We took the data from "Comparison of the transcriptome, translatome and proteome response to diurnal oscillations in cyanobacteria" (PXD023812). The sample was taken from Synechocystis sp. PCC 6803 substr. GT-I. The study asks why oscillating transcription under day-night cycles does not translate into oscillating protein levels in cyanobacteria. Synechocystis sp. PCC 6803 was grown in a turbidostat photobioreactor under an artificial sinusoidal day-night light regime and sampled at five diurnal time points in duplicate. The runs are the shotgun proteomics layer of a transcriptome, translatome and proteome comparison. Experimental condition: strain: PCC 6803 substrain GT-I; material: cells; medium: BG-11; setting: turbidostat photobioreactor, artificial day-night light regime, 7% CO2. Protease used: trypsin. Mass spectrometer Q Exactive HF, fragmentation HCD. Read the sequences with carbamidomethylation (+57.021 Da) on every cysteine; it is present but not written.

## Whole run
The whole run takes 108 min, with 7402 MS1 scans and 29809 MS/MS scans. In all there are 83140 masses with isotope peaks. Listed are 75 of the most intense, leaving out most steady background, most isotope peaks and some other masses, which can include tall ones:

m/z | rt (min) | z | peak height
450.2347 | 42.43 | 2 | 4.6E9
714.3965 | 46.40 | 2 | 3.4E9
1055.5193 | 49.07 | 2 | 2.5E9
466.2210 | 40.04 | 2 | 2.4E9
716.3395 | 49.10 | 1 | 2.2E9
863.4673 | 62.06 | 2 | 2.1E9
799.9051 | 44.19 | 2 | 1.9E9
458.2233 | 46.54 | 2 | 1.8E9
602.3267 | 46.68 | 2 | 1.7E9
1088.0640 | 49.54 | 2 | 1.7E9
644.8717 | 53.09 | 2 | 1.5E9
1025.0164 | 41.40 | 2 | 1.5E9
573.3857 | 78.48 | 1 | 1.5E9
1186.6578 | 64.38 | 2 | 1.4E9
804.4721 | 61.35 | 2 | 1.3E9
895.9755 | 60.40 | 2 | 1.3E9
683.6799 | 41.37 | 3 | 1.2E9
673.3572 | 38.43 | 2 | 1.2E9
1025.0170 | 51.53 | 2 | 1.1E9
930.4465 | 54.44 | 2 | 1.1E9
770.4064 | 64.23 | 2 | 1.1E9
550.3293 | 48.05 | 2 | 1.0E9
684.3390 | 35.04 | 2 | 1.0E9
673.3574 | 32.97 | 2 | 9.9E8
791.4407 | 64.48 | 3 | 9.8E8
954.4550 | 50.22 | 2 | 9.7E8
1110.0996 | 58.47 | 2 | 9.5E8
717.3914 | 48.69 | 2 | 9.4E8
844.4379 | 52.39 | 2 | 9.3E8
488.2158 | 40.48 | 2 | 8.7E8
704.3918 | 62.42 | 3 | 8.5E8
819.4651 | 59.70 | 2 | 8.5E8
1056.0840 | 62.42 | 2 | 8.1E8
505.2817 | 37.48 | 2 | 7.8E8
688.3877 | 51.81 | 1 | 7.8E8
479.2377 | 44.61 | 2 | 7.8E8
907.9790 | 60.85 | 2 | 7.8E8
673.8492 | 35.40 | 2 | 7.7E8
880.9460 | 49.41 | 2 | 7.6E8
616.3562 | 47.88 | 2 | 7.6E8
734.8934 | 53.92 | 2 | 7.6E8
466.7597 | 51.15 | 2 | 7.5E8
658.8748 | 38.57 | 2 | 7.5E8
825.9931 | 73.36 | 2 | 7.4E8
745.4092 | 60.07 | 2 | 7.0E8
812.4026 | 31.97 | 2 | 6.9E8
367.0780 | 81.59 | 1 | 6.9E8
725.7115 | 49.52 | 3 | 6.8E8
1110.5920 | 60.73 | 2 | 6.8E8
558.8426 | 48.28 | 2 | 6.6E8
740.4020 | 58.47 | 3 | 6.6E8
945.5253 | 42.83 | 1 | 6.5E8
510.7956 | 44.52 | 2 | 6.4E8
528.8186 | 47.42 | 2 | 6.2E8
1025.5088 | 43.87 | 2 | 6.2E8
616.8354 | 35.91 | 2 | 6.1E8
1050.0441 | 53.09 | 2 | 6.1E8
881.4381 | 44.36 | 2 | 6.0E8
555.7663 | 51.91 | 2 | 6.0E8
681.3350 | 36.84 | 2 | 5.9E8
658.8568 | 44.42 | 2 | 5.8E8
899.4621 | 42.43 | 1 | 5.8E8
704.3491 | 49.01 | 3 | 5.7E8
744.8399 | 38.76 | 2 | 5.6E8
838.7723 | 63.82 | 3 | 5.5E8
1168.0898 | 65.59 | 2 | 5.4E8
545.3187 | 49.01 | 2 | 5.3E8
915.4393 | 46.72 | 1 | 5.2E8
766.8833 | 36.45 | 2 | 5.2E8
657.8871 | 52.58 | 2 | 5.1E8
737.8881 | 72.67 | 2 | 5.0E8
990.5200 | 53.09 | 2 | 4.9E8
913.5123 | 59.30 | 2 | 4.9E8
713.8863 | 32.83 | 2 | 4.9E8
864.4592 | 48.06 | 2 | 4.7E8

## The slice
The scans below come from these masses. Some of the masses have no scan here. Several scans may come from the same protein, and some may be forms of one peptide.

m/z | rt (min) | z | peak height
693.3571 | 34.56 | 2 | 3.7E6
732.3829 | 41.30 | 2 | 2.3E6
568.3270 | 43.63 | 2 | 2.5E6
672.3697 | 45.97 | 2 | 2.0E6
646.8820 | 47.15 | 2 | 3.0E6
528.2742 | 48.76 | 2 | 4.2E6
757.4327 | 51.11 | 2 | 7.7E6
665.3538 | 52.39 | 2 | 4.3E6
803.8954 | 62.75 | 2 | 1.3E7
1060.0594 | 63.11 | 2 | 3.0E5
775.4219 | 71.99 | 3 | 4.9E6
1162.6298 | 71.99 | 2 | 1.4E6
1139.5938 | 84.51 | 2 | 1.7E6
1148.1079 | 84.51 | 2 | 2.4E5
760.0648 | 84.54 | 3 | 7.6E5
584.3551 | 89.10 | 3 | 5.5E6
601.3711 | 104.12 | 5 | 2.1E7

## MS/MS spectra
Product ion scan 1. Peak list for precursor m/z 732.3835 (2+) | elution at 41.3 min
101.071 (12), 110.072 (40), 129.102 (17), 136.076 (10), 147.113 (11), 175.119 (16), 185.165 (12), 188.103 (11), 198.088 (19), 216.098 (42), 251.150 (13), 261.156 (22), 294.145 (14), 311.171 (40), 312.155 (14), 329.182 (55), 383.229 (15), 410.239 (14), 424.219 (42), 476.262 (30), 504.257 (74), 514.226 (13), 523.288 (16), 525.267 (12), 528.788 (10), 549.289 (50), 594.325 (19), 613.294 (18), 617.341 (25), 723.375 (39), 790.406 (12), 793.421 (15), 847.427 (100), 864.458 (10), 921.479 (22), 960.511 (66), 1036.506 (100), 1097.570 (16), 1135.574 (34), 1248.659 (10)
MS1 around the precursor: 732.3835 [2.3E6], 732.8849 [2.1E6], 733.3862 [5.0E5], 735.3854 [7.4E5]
Ions assigned: y1 +R at 175.12 | y7 at 790.41 | y8 +G at 847.43 | y8(2+) at 424.22 | y9 +L at 960.51 | y10 +H at 1097.57 | y10(2+) at 549.29 | b5 at 504.26 | b6 +L at 617.34 | a5 at 476.26 | p-18(2+) at 723.38 | int(NT-28) at 188.10 | int(NT-18) at 198.09 | int(NT) at 216.10 | int(LH) at 251.15 | int(LNT-18) at 311.17 | int(LNT) at 329.18 | Q immonium at 101.07 | H immonium at 110.07
Candidate: (pyro)-QAALHLGSLNTAER - 0.90
Protein: Gamma-glutamyl phosphate reductase 1 (proA1, P54902)

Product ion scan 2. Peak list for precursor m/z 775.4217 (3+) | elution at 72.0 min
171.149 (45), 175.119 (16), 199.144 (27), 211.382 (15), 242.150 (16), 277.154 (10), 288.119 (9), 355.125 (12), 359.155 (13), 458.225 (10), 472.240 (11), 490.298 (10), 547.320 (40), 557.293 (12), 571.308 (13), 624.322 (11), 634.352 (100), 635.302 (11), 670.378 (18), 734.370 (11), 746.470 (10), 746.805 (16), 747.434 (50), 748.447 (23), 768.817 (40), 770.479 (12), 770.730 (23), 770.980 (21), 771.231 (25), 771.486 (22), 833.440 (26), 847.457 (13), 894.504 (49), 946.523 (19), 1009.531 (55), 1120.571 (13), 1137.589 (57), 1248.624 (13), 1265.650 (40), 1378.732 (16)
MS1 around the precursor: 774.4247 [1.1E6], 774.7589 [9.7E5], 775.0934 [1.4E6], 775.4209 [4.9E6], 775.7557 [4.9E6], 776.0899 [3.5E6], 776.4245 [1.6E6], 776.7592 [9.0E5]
Ions assigned: y1 +R at 175.12 | y4 +TTI at 490.30 | y5 +G at 547.32 | y6 +S at 634.35 | y7 +L at 747.43 | y8 +F at 894.50 | y9 +D at 1009.53 | y10 +Q at 1137.59 | y11 +Q at 1265.65 | y12 +L at 1378.73 | b2 +VV at 199.14 | b6 at 557.29 | b7 +L at 670.38 | b8 +Y at 833.44 | b9 +L at 946.52 | y10-17 at 1120.57 | y11-17 at 1248.62 | y11-18(2+) at 624.32 | a2 at 171.15 | int(LQ) at 242.15 | int(LY) at 277.15 | int(TDA) at 288.12 | int(TDAA) at 359.16
Candidate: VVTDAALYLLQQDFLSGTTIR - 0.99
Protein: Glucose dehydrogenase (gdh, P73684)

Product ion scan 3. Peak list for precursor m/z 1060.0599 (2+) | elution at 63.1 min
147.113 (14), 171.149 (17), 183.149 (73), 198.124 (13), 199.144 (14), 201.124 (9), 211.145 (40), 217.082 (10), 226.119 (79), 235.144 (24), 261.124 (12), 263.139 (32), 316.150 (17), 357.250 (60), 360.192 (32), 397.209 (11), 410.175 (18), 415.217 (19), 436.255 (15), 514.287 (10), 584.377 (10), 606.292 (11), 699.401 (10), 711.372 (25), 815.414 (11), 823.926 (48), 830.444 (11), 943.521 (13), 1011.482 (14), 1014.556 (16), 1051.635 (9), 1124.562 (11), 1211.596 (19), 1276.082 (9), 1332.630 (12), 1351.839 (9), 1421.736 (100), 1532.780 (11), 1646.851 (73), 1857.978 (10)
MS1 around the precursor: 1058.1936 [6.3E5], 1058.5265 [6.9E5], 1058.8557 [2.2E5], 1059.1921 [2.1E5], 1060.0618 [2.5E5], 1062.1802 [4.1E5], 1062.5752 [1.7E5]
Ions assigned: y1 +K at 147.11 | y5 at 606.29 | y8 +EYI at 1011.48 | y9 +L at 1124.56 | y10 +S at 1211.60 | y12 +PL at 1421.74 | y12(2+) at 711.37 | y14 +PQ at 1646.85 | y14(2+) at 823.93 | b2 +YV at 263.14 | b3 +P at 360.19 | y3-17 at 316.15 | y13-17 at 1532.78 | y14-17(2+) at 815.41 | a2 at 235.14 | int(PI-28) at 183.15 | int(PQ-28) at 198.12 | int(LS) at 201.12 | int(PI) at 211.15 | int(PQ) at 226.12 | int(PIPQ) at 436.26
Candidate: YVPIPQPLSLEYICLEGK - 0.99
Protein: Adenylate cyclase (cyaA, P72951)

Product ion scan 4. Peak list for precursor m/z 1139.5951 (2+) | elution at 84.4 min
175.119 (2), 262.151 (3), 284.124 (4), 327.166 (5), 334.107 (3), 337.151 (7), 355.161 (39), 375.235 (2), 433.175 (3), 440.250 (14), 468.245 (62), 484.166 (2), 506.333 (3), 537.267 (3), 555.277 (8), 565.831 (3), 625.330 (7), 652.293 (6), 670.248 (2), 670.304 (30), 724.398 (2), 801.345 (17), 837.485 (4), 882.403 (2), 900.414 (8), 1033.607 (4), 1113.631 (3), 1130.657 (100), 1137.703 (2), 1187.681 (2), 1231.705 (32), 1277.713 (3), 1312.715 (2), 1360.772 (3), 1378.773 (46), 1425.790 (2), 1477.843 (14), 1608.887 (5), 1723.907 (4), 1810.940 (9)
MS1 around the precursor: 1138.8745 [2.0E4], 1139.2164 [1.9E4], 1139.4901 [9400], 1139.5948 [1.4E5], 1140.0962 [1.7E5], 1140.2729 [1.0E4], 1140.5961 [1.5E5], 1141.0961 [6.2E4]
Ions assigned: y1 +R at 175.12 | y2 +S at 262.15 | y3 +I at 375.24 | y5 +SY at 625.33 | y6 +V at 724.40 | y7 +L at 837.49 | y9 +PV at 1033.61 | y10 +P at 1130.66 | y10(2+) at 565.83 | y11 +T at 1231.71 | y12 +F at 1378.77 | y13 +V at 1477.84 | y14 +M at 1608.89 | y15 +D at 1723.91 | y16 +S at 1810.94 | b3 +(pyro)-QAT at 284.12 | b4 +A at 355.16 | b5 +I at 468.25 | b6 +S at 555.28 | b7 +D at 670.30 | b8 +M at 801.35 | b9 +V at 900.41 | y10-17 at 1113.63 | y12-18 at 1360.77 | b4-18 at 337.15 | b6-18 at 537.27 | b7-18 at 652.29 | b9-18 at 882.40 | a4 at 327.17 | a5 at 440.25 | int(SDM) at 334.11 | int(SDMV) at 433.18 | int(PPVLV) at 506.33
Candidate: (pyro)-QATAISDMVFTPPVLVSYISR - 0.99
Protein: 5-oxo-1,2,5-tricarboxilic-3-penten acid decarboxilase/isomer (hpcE, P73637)

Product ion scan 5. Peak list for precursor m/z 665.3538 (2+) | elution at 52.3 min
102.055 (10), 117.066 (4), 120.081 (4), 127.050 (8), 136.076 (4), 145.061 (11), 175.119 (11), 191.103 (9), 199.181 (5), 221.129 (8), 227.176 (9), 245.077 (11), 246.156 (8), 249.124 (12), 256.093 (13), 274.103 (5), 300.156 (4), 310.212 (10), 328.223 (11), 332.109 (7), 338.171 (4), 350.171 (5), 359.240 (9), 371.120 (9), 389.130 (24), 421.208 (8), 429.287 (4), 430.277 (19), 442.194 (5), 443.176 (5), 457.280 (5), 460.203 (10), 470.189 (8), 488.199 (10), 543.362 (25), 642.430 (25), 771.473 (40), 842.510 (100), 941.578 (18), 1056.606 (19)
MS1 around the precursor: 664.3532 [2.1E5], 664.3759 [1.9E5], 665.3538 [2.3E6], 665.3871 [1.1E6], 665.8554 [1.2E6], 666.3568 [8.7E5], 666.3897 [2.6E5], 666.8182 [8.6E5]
Ions assigned: y1 +R at 175.12 | y2 +A at 246.16 | y3 +L at 359.24 | y4 +A at 430.28 | y5 +L at 543.36 | y6 +V at 642.43 | y7 +E at 771.47 | y8 +A at 842.51 | y9 +V at 941.58 | y10 +D at 1056.61 | b2 +GS at 145.06 | b3 +E at 274.10 | b4 +D at 389.13 | b5 +V at 488.20 | b2-18 at 127.05 | b3-18 at 256.09 | b4-18 at 371.12 | b5-18 at 470.19 | a2 at 117.07 | a5 at 460.20 | int(ED) at 245.08 | int(VAE) at 300.16 | int(SED) at 332.11 | E immonium at 102.06
Candidate: GSEDVAEVLALAR - 0.99
Protein: Cell division response regulator DivK (divK, P73078)

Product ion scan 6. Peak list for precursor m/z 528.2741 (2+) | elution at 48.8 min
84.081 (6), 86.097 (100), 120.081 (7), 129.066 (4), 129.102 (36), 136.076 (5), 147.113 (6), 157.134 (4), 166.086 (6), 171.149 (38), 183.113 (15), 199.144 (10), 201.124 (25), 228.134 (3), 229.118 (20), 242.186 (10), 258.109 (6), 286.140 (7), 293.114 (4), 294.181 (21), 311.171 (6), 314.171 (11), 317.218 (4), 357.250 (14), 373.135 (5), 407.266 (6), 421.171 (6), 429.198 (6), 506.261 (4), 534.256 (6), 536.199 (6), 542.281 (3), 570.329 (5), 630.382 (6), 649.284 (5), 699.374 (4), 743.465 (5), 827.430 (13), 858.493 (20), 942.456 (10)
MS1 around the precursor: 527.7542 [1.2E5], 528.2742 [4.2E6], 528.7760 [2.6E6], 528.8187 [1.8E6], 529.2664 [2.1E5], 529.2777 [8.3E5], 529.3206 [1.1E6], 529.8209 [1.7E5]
Ions assigned: y1 +F at 166.09 | y2 +K at 294.18 | y3 +L at 407.27 | y4 +Y at 570.33 | y5 +E at 699.37 | y7 +GA at 827.43 | y8 +D at 942.46 | b2 +LD at 229.12 | b3 +G at 286.14 | b6 +AEY at 649.28 | a2 at 201.12 | int(GA) at 129.07 | int(LK) at 242.19 | int(GAE) at 258.11 | int(EY) at 293.11 | int(DGAE) at 373.14 | int(GAEY) at 421.17 | K-17 immonium at 84.08 | L/I immonium at 86.10 | F immonium at 120.08 | Y immonium at 136.08
Candidate: LDGAEYLKF - 0.99
Protein: Glucose dehydrogenase (gdh, P73684)
Likely interfering peptide: VVDLAEIVAK (2+, m/z 528.82): y1 at 147.11 | b2 at 199.14 | b3 at 314.17 | y3 at 317.22 | y6 at 630.38 | y7 at 743.47 | y8 at 858.49

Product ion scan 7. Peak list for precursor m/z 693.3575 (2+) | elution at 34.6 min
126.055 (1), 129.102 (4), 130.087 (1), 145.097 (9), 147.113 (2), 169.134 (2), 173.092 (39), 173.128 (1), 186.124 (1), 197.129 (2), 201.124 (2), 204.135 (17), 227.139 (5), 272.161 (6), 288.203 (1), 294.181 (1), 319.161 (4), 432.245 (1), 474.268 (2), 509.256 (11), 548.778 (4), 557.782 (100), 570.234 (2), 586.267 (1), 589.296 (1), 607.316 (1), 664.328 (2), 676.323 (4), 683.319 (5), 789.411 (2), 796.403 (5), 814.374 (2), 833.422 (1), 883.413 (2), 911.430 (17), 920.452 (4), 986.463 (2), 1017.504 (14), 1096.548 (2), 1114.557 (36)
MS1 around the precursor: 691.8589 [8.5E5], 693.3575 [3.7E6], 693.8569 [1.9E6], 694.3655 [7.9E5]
Ions assigned: y1 +K at 147.11 | y2 +G at 204.14 | y3 +D at 319.16 | y4 +L at 432.25 | y7 +CQI at 833.42 | y8 +S at 920.45 | y9 +P at 1017.50 | y9(2+) at 509.26 | y10 +P at 1114.56 | y10(2+) at 557.78 | y11(2+) +V at 607.32 | b2 +TA at 173.09 | b3 +V at 272.16 | y1-18 at 129.10 | y1-17 at 130.09 | y2-18 at 186.12 | y10-18 at 1096.55 | y10-18(2+) at 548.78 | a2 at 145.10 | int(VP-28) at 169.13 | int(VP) at 197.13 | int(VPP) at 294.18 | int(PPSCQ) at 570.23 | int(PSCQI) at 586.27 | int(PPSCQI) at 683.32
Candidate: TAVPPSCQILDGK - 0.99
Protein: Bifunctional protein FolD (folD, Q55626)

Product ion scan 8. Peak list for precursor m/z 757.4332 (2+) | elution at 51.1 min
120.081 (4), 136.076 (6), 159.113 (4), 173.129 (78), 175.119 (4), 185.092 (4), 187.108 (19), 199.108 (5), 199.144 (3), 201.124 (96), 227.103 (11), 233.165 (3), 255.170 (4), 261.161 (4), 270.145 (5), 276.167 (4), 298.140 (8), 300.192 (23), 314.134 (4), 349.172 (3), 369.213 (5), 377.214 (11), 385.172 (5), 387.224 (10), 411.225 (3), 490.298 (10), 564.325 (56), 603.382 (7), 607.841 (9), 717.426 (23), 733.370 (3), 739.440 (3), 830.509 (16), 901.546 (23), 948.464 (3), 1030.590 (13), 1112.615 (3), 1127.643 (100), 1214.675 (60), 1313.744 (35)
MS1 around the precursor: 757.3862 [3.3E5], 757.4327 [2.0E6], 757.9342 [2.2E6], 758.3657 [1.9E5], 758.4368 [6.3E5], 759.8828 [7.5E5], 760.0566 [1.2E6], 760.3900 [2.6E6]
Ions assigned: y1 +R at 175.12 | y2 +T at 276.17 | y3 +T at 377.21 | y4 +L at 490.30 | y5 +L at 603.38 | y6 +N at 717.43 | y7 +I at 830.51 | y8 +A at 901.55 | y9 +E at 1030.59 | y10 +P at 1127.64 | y10(2+) at 564.33 | y11 +S at 1214.68 | y11(2+) at 607.84 | y12 +V at 1313.74 | b2 +TV at 201.12 | b3 +V at 300.19 | b4 +S at 387.22 | b4-18 at 369.21 | a2 at 173.13 | int(VS-28) at 159.11 | int(SP) at 185.09 | int(VS) at 187.11 | int(PE-28) at 199.11 | int(VV) at 199.14 | int(PE) at 227.10 | int(PEA) at 298.14 | int(SPE) at 314.13 | int(SPEA) at 385.17 | int(PEAI) at 411.23
Candidate: TVVSPEAINLLTTR - 0.99
Protein: Gamma-glutamyl phosphate reductase 1 (proA1, P54902)

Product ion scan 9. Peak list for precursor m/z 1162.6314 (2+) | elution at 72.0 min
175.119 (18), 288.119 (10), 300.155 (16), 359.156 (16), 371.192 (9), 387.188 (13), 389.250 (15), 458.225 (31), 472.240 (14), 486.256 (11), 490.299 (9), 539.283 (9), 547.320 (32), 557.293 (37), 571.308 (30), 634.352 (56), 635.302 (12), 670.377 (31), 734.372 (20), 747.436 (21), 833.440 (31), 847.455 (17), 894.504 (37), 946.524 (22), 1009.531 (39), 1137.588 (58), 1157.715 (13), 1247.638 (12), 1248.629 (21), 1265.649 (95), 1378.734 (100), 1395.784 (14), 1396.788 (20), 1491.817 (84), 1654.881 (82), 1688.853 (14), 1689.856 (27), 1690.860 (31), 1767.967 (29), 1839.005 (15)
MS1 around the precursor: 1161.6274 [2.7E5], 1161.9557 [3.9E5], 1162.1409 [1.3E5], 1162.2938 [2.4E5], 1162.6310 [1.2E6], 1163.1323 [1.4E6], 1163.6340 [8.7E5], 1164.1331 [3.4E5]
The same neutral mass as scan 2, at another charge and at about the same time. Shared peaks include scan 2's y5, y6, y7, y8, y9, y10, y11 and y12.
Ions assigned: y1 +R at 175.12 | y3 +TI at 389.25 | y4 +T at 490.30 | y5 +G at 547.32 | y6 +S at 634.35 | y7 +L at 747.44 | y8 +F at 894.50 | y9 +D at 1009.53 | y10 +Q at 1137.59 | y11 +Q at 1265.65 | y12 +L at 1378.73 | y13 +L at 1491.82 | y14 +Y at 1654.88 | y15 +L at 1767.97 | y16 +A at 1839.01 | b5 at 486.26 | b6 +A at 557.29 | b7 +L at 670.38 | b8 +Y at 833.44 | b9 +L at 946.52 | y11-18 at 1247.64 | y11-17 at 1248.63 | b6-18 at 539.28 | int(TDA) at 288.12 | int(TDAA) at 359.16 | int(DAAL) at 371.19 | int(VTDA) at 387.19
Candidate: VVTDAALYLLQQDFLSGTTIR - 0.99
Protein: Glucose dehydrogenase (gdh, P73684)

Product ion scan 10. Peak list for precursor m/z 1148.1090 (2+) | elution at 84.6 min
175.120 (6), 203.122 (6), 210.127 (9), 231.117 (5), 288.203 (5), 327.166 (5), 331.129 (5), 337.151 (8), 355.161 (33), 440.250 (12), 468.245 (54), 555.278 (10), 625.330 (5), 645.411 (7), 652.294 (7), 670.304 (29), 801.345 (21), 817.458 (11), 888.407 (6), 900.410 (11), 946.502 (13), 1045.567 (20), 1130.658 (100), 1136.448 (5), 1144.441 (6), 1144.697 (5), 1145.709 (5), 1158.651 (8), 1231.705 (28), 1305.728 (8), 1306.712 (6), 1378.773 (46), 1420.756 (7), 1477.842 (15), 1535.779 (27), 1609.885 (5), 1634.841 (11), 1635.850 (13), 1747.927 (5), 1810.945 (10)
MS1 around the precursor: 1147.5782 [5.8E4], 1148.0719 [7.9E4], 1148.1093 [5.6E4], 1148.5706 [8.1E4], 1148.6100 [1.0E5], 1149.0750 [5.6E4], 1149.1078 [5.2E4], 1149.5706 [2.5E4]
Compared with scan 4, the neutral mass is about 17.03 Da heavier. Shared peaks include that scan's y1, y5, y10, y11, y12, y13 and y16.
Ions assigned: y1 +R at 175.12 | y5 at 625.33 | y10 at 1130.66 | y11 +T at 1231.71 | y12 +F at 1378.77 | y13 +V at 1477.84 | y16 +SDM at 1810.95 | b4-17 at 355.16 | b5-17 at 468.25 | b6-17 at 555.28 | b7-17 at 670.30 | b8-17 at 801.35 | b9-17 at 900.41 | int(MV-28) at 203.12 | int(MV) at 231.12
Candidate: QATAISDMVFTPPVLVSYISR - 0.90
Protein: 5-oxo-1,2,5-tricarboxilic-3-penten acid decarboxilase/isomer (hpcE, P73637)

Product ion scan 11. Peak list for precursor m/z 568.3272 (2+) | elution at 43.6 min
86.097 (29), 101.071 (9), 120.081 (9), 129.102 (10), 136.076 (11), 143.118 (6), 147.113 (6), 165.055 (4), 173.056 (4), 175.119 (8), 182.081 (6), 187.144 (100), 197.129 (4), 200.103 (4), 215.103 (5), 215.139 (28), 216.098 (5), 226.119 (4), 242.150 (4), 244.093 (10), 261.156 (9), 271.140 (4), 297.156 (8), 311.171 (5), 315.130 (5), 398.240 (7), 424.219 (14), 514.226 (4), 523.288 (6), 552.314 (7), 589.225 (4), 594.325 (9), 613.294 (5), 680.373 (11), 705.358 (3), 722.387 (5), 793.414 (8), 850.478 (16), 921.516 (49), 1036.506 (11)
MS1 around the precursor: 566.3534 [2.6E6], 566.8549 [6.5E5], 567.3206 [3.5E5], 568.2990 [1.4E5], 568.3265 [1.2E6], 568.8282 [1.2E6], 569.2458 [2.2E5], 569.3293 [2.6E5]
Ions assigned: y1 +R at 175.12 | y4 +TYL at 552.31 | y5 +Q at 680.37 | y7 +GL at 850.48 | y8 +A at 921.52 | b2 +TI at 215.14 | b2-18 at 197.13 | a2 at 187.14 | int(LQ) at 242.15 | L/I immonium at 86.10 | Q immonium at 101.07 | Y immonium at 136.08
Candidate: TIAGLQTYLR - 0.99
Protein: Bifunctional pantoate ligase/cytidylate kinase (panC/cmk, Q55074)

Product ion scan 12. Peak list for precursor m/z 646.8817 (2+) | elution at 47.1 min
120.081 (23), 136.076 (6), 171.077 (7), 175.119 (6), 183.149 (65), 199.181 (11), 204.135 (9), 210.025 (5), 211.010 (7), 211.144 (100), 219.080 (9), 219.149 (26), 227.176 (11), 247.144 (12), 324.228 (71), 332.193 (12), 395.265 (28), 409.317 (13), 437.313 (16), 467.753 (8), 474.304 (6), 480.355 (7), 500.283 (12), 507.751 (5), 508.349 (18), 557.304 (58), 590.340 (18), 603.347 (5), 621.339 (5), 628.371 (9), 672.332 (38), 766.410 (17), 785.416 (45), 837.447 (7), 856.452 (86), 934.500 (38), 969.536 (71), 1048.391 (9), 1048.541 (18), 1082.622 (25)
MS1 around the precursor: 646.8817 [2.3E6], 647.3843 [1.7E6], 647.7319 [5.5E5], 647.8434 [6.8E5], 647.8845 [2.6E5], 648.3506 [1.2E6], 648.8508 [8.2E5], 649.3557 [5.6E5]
Ions assigned: y2 +GK at 204.14 | y4 +GA at 332.19 | y6 +PA at 500.28 | y7 +G at 557.30 | y8 +D at 672.33 | y9 +I at 785.42 | y10 +A at 856.45 | y11 +I at 969.54 | y12 +I at 1082.62 | y13(2+) +P at 590.34 | b2 +LP at 211.14 | b3 +I at 324.23 | b4 +I at 437.31 | b5 +A at 508.35 | a2 at 183.15 | a4 at 409.32 | a5 at 480.36 | int(II-28) at 199.18 | int(II) at 227.18 | int(PIIA) at 395.27
Candidate: LPIIAIDGPAGAGK - 0.99
Protein: Bifunctional pantoate ligase/cytidylate kinase (panC/cmk, Q55074)
Likely interfering peptide: FVNPAYEVLSR (2+, m/z 647.84): y1 at 175.12 | b2 at 247.14 | y4 at 474.30 | y5 at 603.35 | y6 at 766.41 | y7 at 837.45 | y8 at 934.50 | y9 at 1048.54

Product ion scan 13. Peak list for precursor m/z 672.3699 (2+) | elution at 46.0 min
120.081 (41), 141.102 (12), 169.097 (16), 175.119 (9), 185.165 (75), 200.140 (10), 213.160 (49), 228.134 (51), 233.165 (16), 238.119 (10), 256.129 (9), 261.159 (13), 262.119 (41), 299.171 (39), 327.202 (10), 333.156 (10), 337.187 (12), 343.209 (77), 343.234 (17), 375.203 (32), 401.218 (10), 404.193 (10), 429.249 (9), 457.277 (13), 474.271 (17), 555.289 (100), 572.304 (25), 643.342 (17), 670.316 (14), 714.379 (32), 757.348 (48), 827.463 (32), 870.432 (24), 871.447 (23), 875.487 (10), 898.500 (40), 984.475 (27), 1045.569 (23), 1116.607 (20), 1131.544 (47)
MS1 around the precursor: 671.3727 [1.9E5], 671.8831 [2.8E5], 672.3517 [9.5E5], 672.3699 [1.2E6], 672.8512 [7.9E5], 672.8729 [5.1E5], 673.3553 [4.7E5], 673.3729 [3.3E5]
Ions assigned: y3 +PVK at 343.23 | y4 +N at 457.28 | y5 +D at 572.30 | y6 +A at 643.34 | y7 +A at 714.38 | y8 +L at 827.46 | y9 +A at 898.50 | y10 +F at 1045.57 | y11 +A at 1116.61 | b2 +IN at 228.13 | b3 +A at 299.17 | b9-17 at 870.43 | b10-17 at 984.48 | a2 at 200.14 | int(ALAA) at 327.20 | int(NAF) at 333.16 | int(NAFA) at 404.19 | F immonium at 120.08
Candidate: INAFALAADNPVK - 0.99
Protein: Slr8030 protein (slr8030, Q6ZE62)

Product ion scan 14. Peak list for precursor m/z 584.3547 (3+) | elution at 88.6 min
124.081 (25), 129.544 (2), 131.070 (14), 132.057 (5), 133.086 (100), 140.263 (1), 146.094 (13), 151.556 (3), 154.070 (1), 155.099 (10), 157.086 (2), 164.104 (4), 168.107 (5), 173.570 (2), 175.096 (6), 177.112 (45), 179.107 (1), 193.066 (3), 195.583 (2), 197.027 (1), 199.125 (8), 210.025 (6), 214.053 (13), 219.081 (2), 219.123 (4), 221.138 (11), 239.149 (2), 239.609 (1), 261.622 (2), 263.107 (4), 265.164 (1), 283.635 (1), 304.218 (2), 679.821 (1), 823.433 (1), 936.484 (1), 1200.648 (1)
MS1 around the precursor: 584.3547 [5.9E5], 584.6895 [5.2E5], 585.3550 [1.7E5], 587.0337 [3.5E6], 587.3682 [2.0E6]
Ions assigned: nothing assigned
Candidate: no reliable match

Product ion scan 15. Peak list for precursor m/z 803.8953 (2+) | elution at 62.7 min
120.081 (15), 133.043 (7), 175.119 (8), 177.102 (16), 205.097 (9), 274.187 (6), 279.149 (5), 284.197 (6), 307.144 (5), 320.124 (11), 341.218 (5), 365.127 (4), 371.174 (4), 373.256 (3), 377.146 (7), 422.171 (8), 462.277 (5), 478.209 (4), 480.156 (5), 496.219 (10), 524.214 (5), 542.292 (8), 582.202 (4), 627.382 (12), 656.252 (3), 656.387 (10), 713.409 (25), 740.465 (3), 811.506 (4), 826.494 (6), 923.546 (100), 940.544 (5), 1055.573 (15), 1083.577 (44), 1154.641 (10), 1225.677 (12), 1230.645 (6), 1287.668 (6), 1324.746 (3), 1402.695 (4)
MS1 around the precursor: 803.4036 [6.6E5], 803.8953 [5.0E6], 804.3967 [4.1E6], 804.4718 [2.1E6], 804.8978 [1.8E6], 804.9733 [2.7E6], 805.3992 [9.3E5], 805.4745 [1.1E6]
Ions assigned: y1 +R at 175.12 | y2 +V at 274.19 | y3 +V at 373.26 | y5 +PW at 656.39 | y6 +G at 713.41 | y7 +L at 826.49 | y8 +P at 923.55 | y8(2+) at 462.28 | y9 +C at 1083.58 | y9(2+) at 542.29 | y10 +F at 1230.65 | y11 +G at 1287.67 | y12 +D at 1402.70 | b2 +GF at 205.10 | b3 +D at 320.12 | b4 +G at 377.15 | b5 +F at 524.21 | a2 at 177.10 | a5 at 496.22 | int(GFC) at 365.13 | int(CPL) at 371.17 | int(DGFC) at 480.16 | F immonium at 120.08 | C(cam) immonium at 133.04
Candidate: GFDGFCPLGPWVVR - 0.99
Protein: 5-oxo-1,2,5-tricarboxilic-3-penten acid decarboxilase/isomer (hpcE, P73637)
Likely interfering peptide: LGIVAVDEAIPLELR (2+, m/z 804.47): b3 at 284.20 | y5 at 627.38 | y6 at 740.47 | y7 at 811.51 | y8 at 940.54 | y9 at 1055.57 | y10 at 1154.64 | y11 at 1225.68 | y12 at 1324.75

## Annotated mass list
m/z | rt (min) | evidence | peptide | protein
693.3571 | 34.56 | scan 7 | TAVPPSCQILDGK | folD
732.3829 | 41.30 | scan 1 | (pyro)-QAALHLGSLNTAER | proA1
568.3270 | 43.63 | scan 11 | TIAGLQTYLR | panC/cmk
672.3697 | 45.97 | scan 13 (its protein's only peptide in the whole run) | INAFALAADNPVK | Slr8030 protein (Q6ZE62) (rests on one peptide)
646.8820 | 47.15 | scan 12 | LPIIAIDGPAGAGK | panC/cmk
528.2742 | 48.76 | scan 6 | LDGAEYLKF | gdh
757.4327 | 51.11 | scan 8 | TVVSPEAINLLTTR | proA1
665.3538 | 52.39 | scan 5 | GSEDVAEVLALAR | divK
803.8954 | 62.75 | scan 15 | GFDGFCPLGPWVVR | hpcE
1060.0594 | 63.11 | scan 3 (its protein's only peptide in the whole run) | YVPIPQPLSLEYICLEGK | cyaA (rests on one peptide)
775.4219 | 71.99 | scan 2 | VVTDAALYLLQQDFLSGTTIR | gdh
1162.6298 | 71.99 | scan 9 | VVTDAALYLLQQDFLSGTTIR | gdh
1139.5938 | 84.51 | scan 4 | (pyro)-QATAISDMVFTPPVLVSYISR | hpcE
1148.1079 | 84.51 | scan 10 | QATAISDMVFTPPVLVSYISR | hpcE
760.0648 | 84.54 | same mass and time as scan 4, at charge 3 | (pyro)-QATAISDMVFTPPVLVSYISR | hpcE
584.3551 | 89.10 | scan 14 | not assigned | -
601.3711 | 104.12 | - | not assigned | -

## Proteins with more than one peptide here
- Scans 1 and 8: 2 peptides of Gamma-glutamyl phosphate reductase 1 (proA1, P54902). These scans cover residues 19-32 and 174-187 of its 433 residues.
- Scans 2, 6 and 9: 2 peptides of Glucose dehydrogenase (gdh, P73684). These scans cover residues 219-248 of its 248 residues.
- Scans 4, 10 and 15: 2 peptides of 5-oxo-1,2,5-tricarboxilic-3-penten acid decarboxilase/isomer (hpcE, P73637). These scans cover residues 160-173 and 193-213 of its 276 residues.
- Scans 11 and 12: 2 peptides of Bifunctional pantoate ligase/cytidylate kinase (panC/cmk, Q55074). These scans cover residues 7-16 and 289-302 of its 513 residues.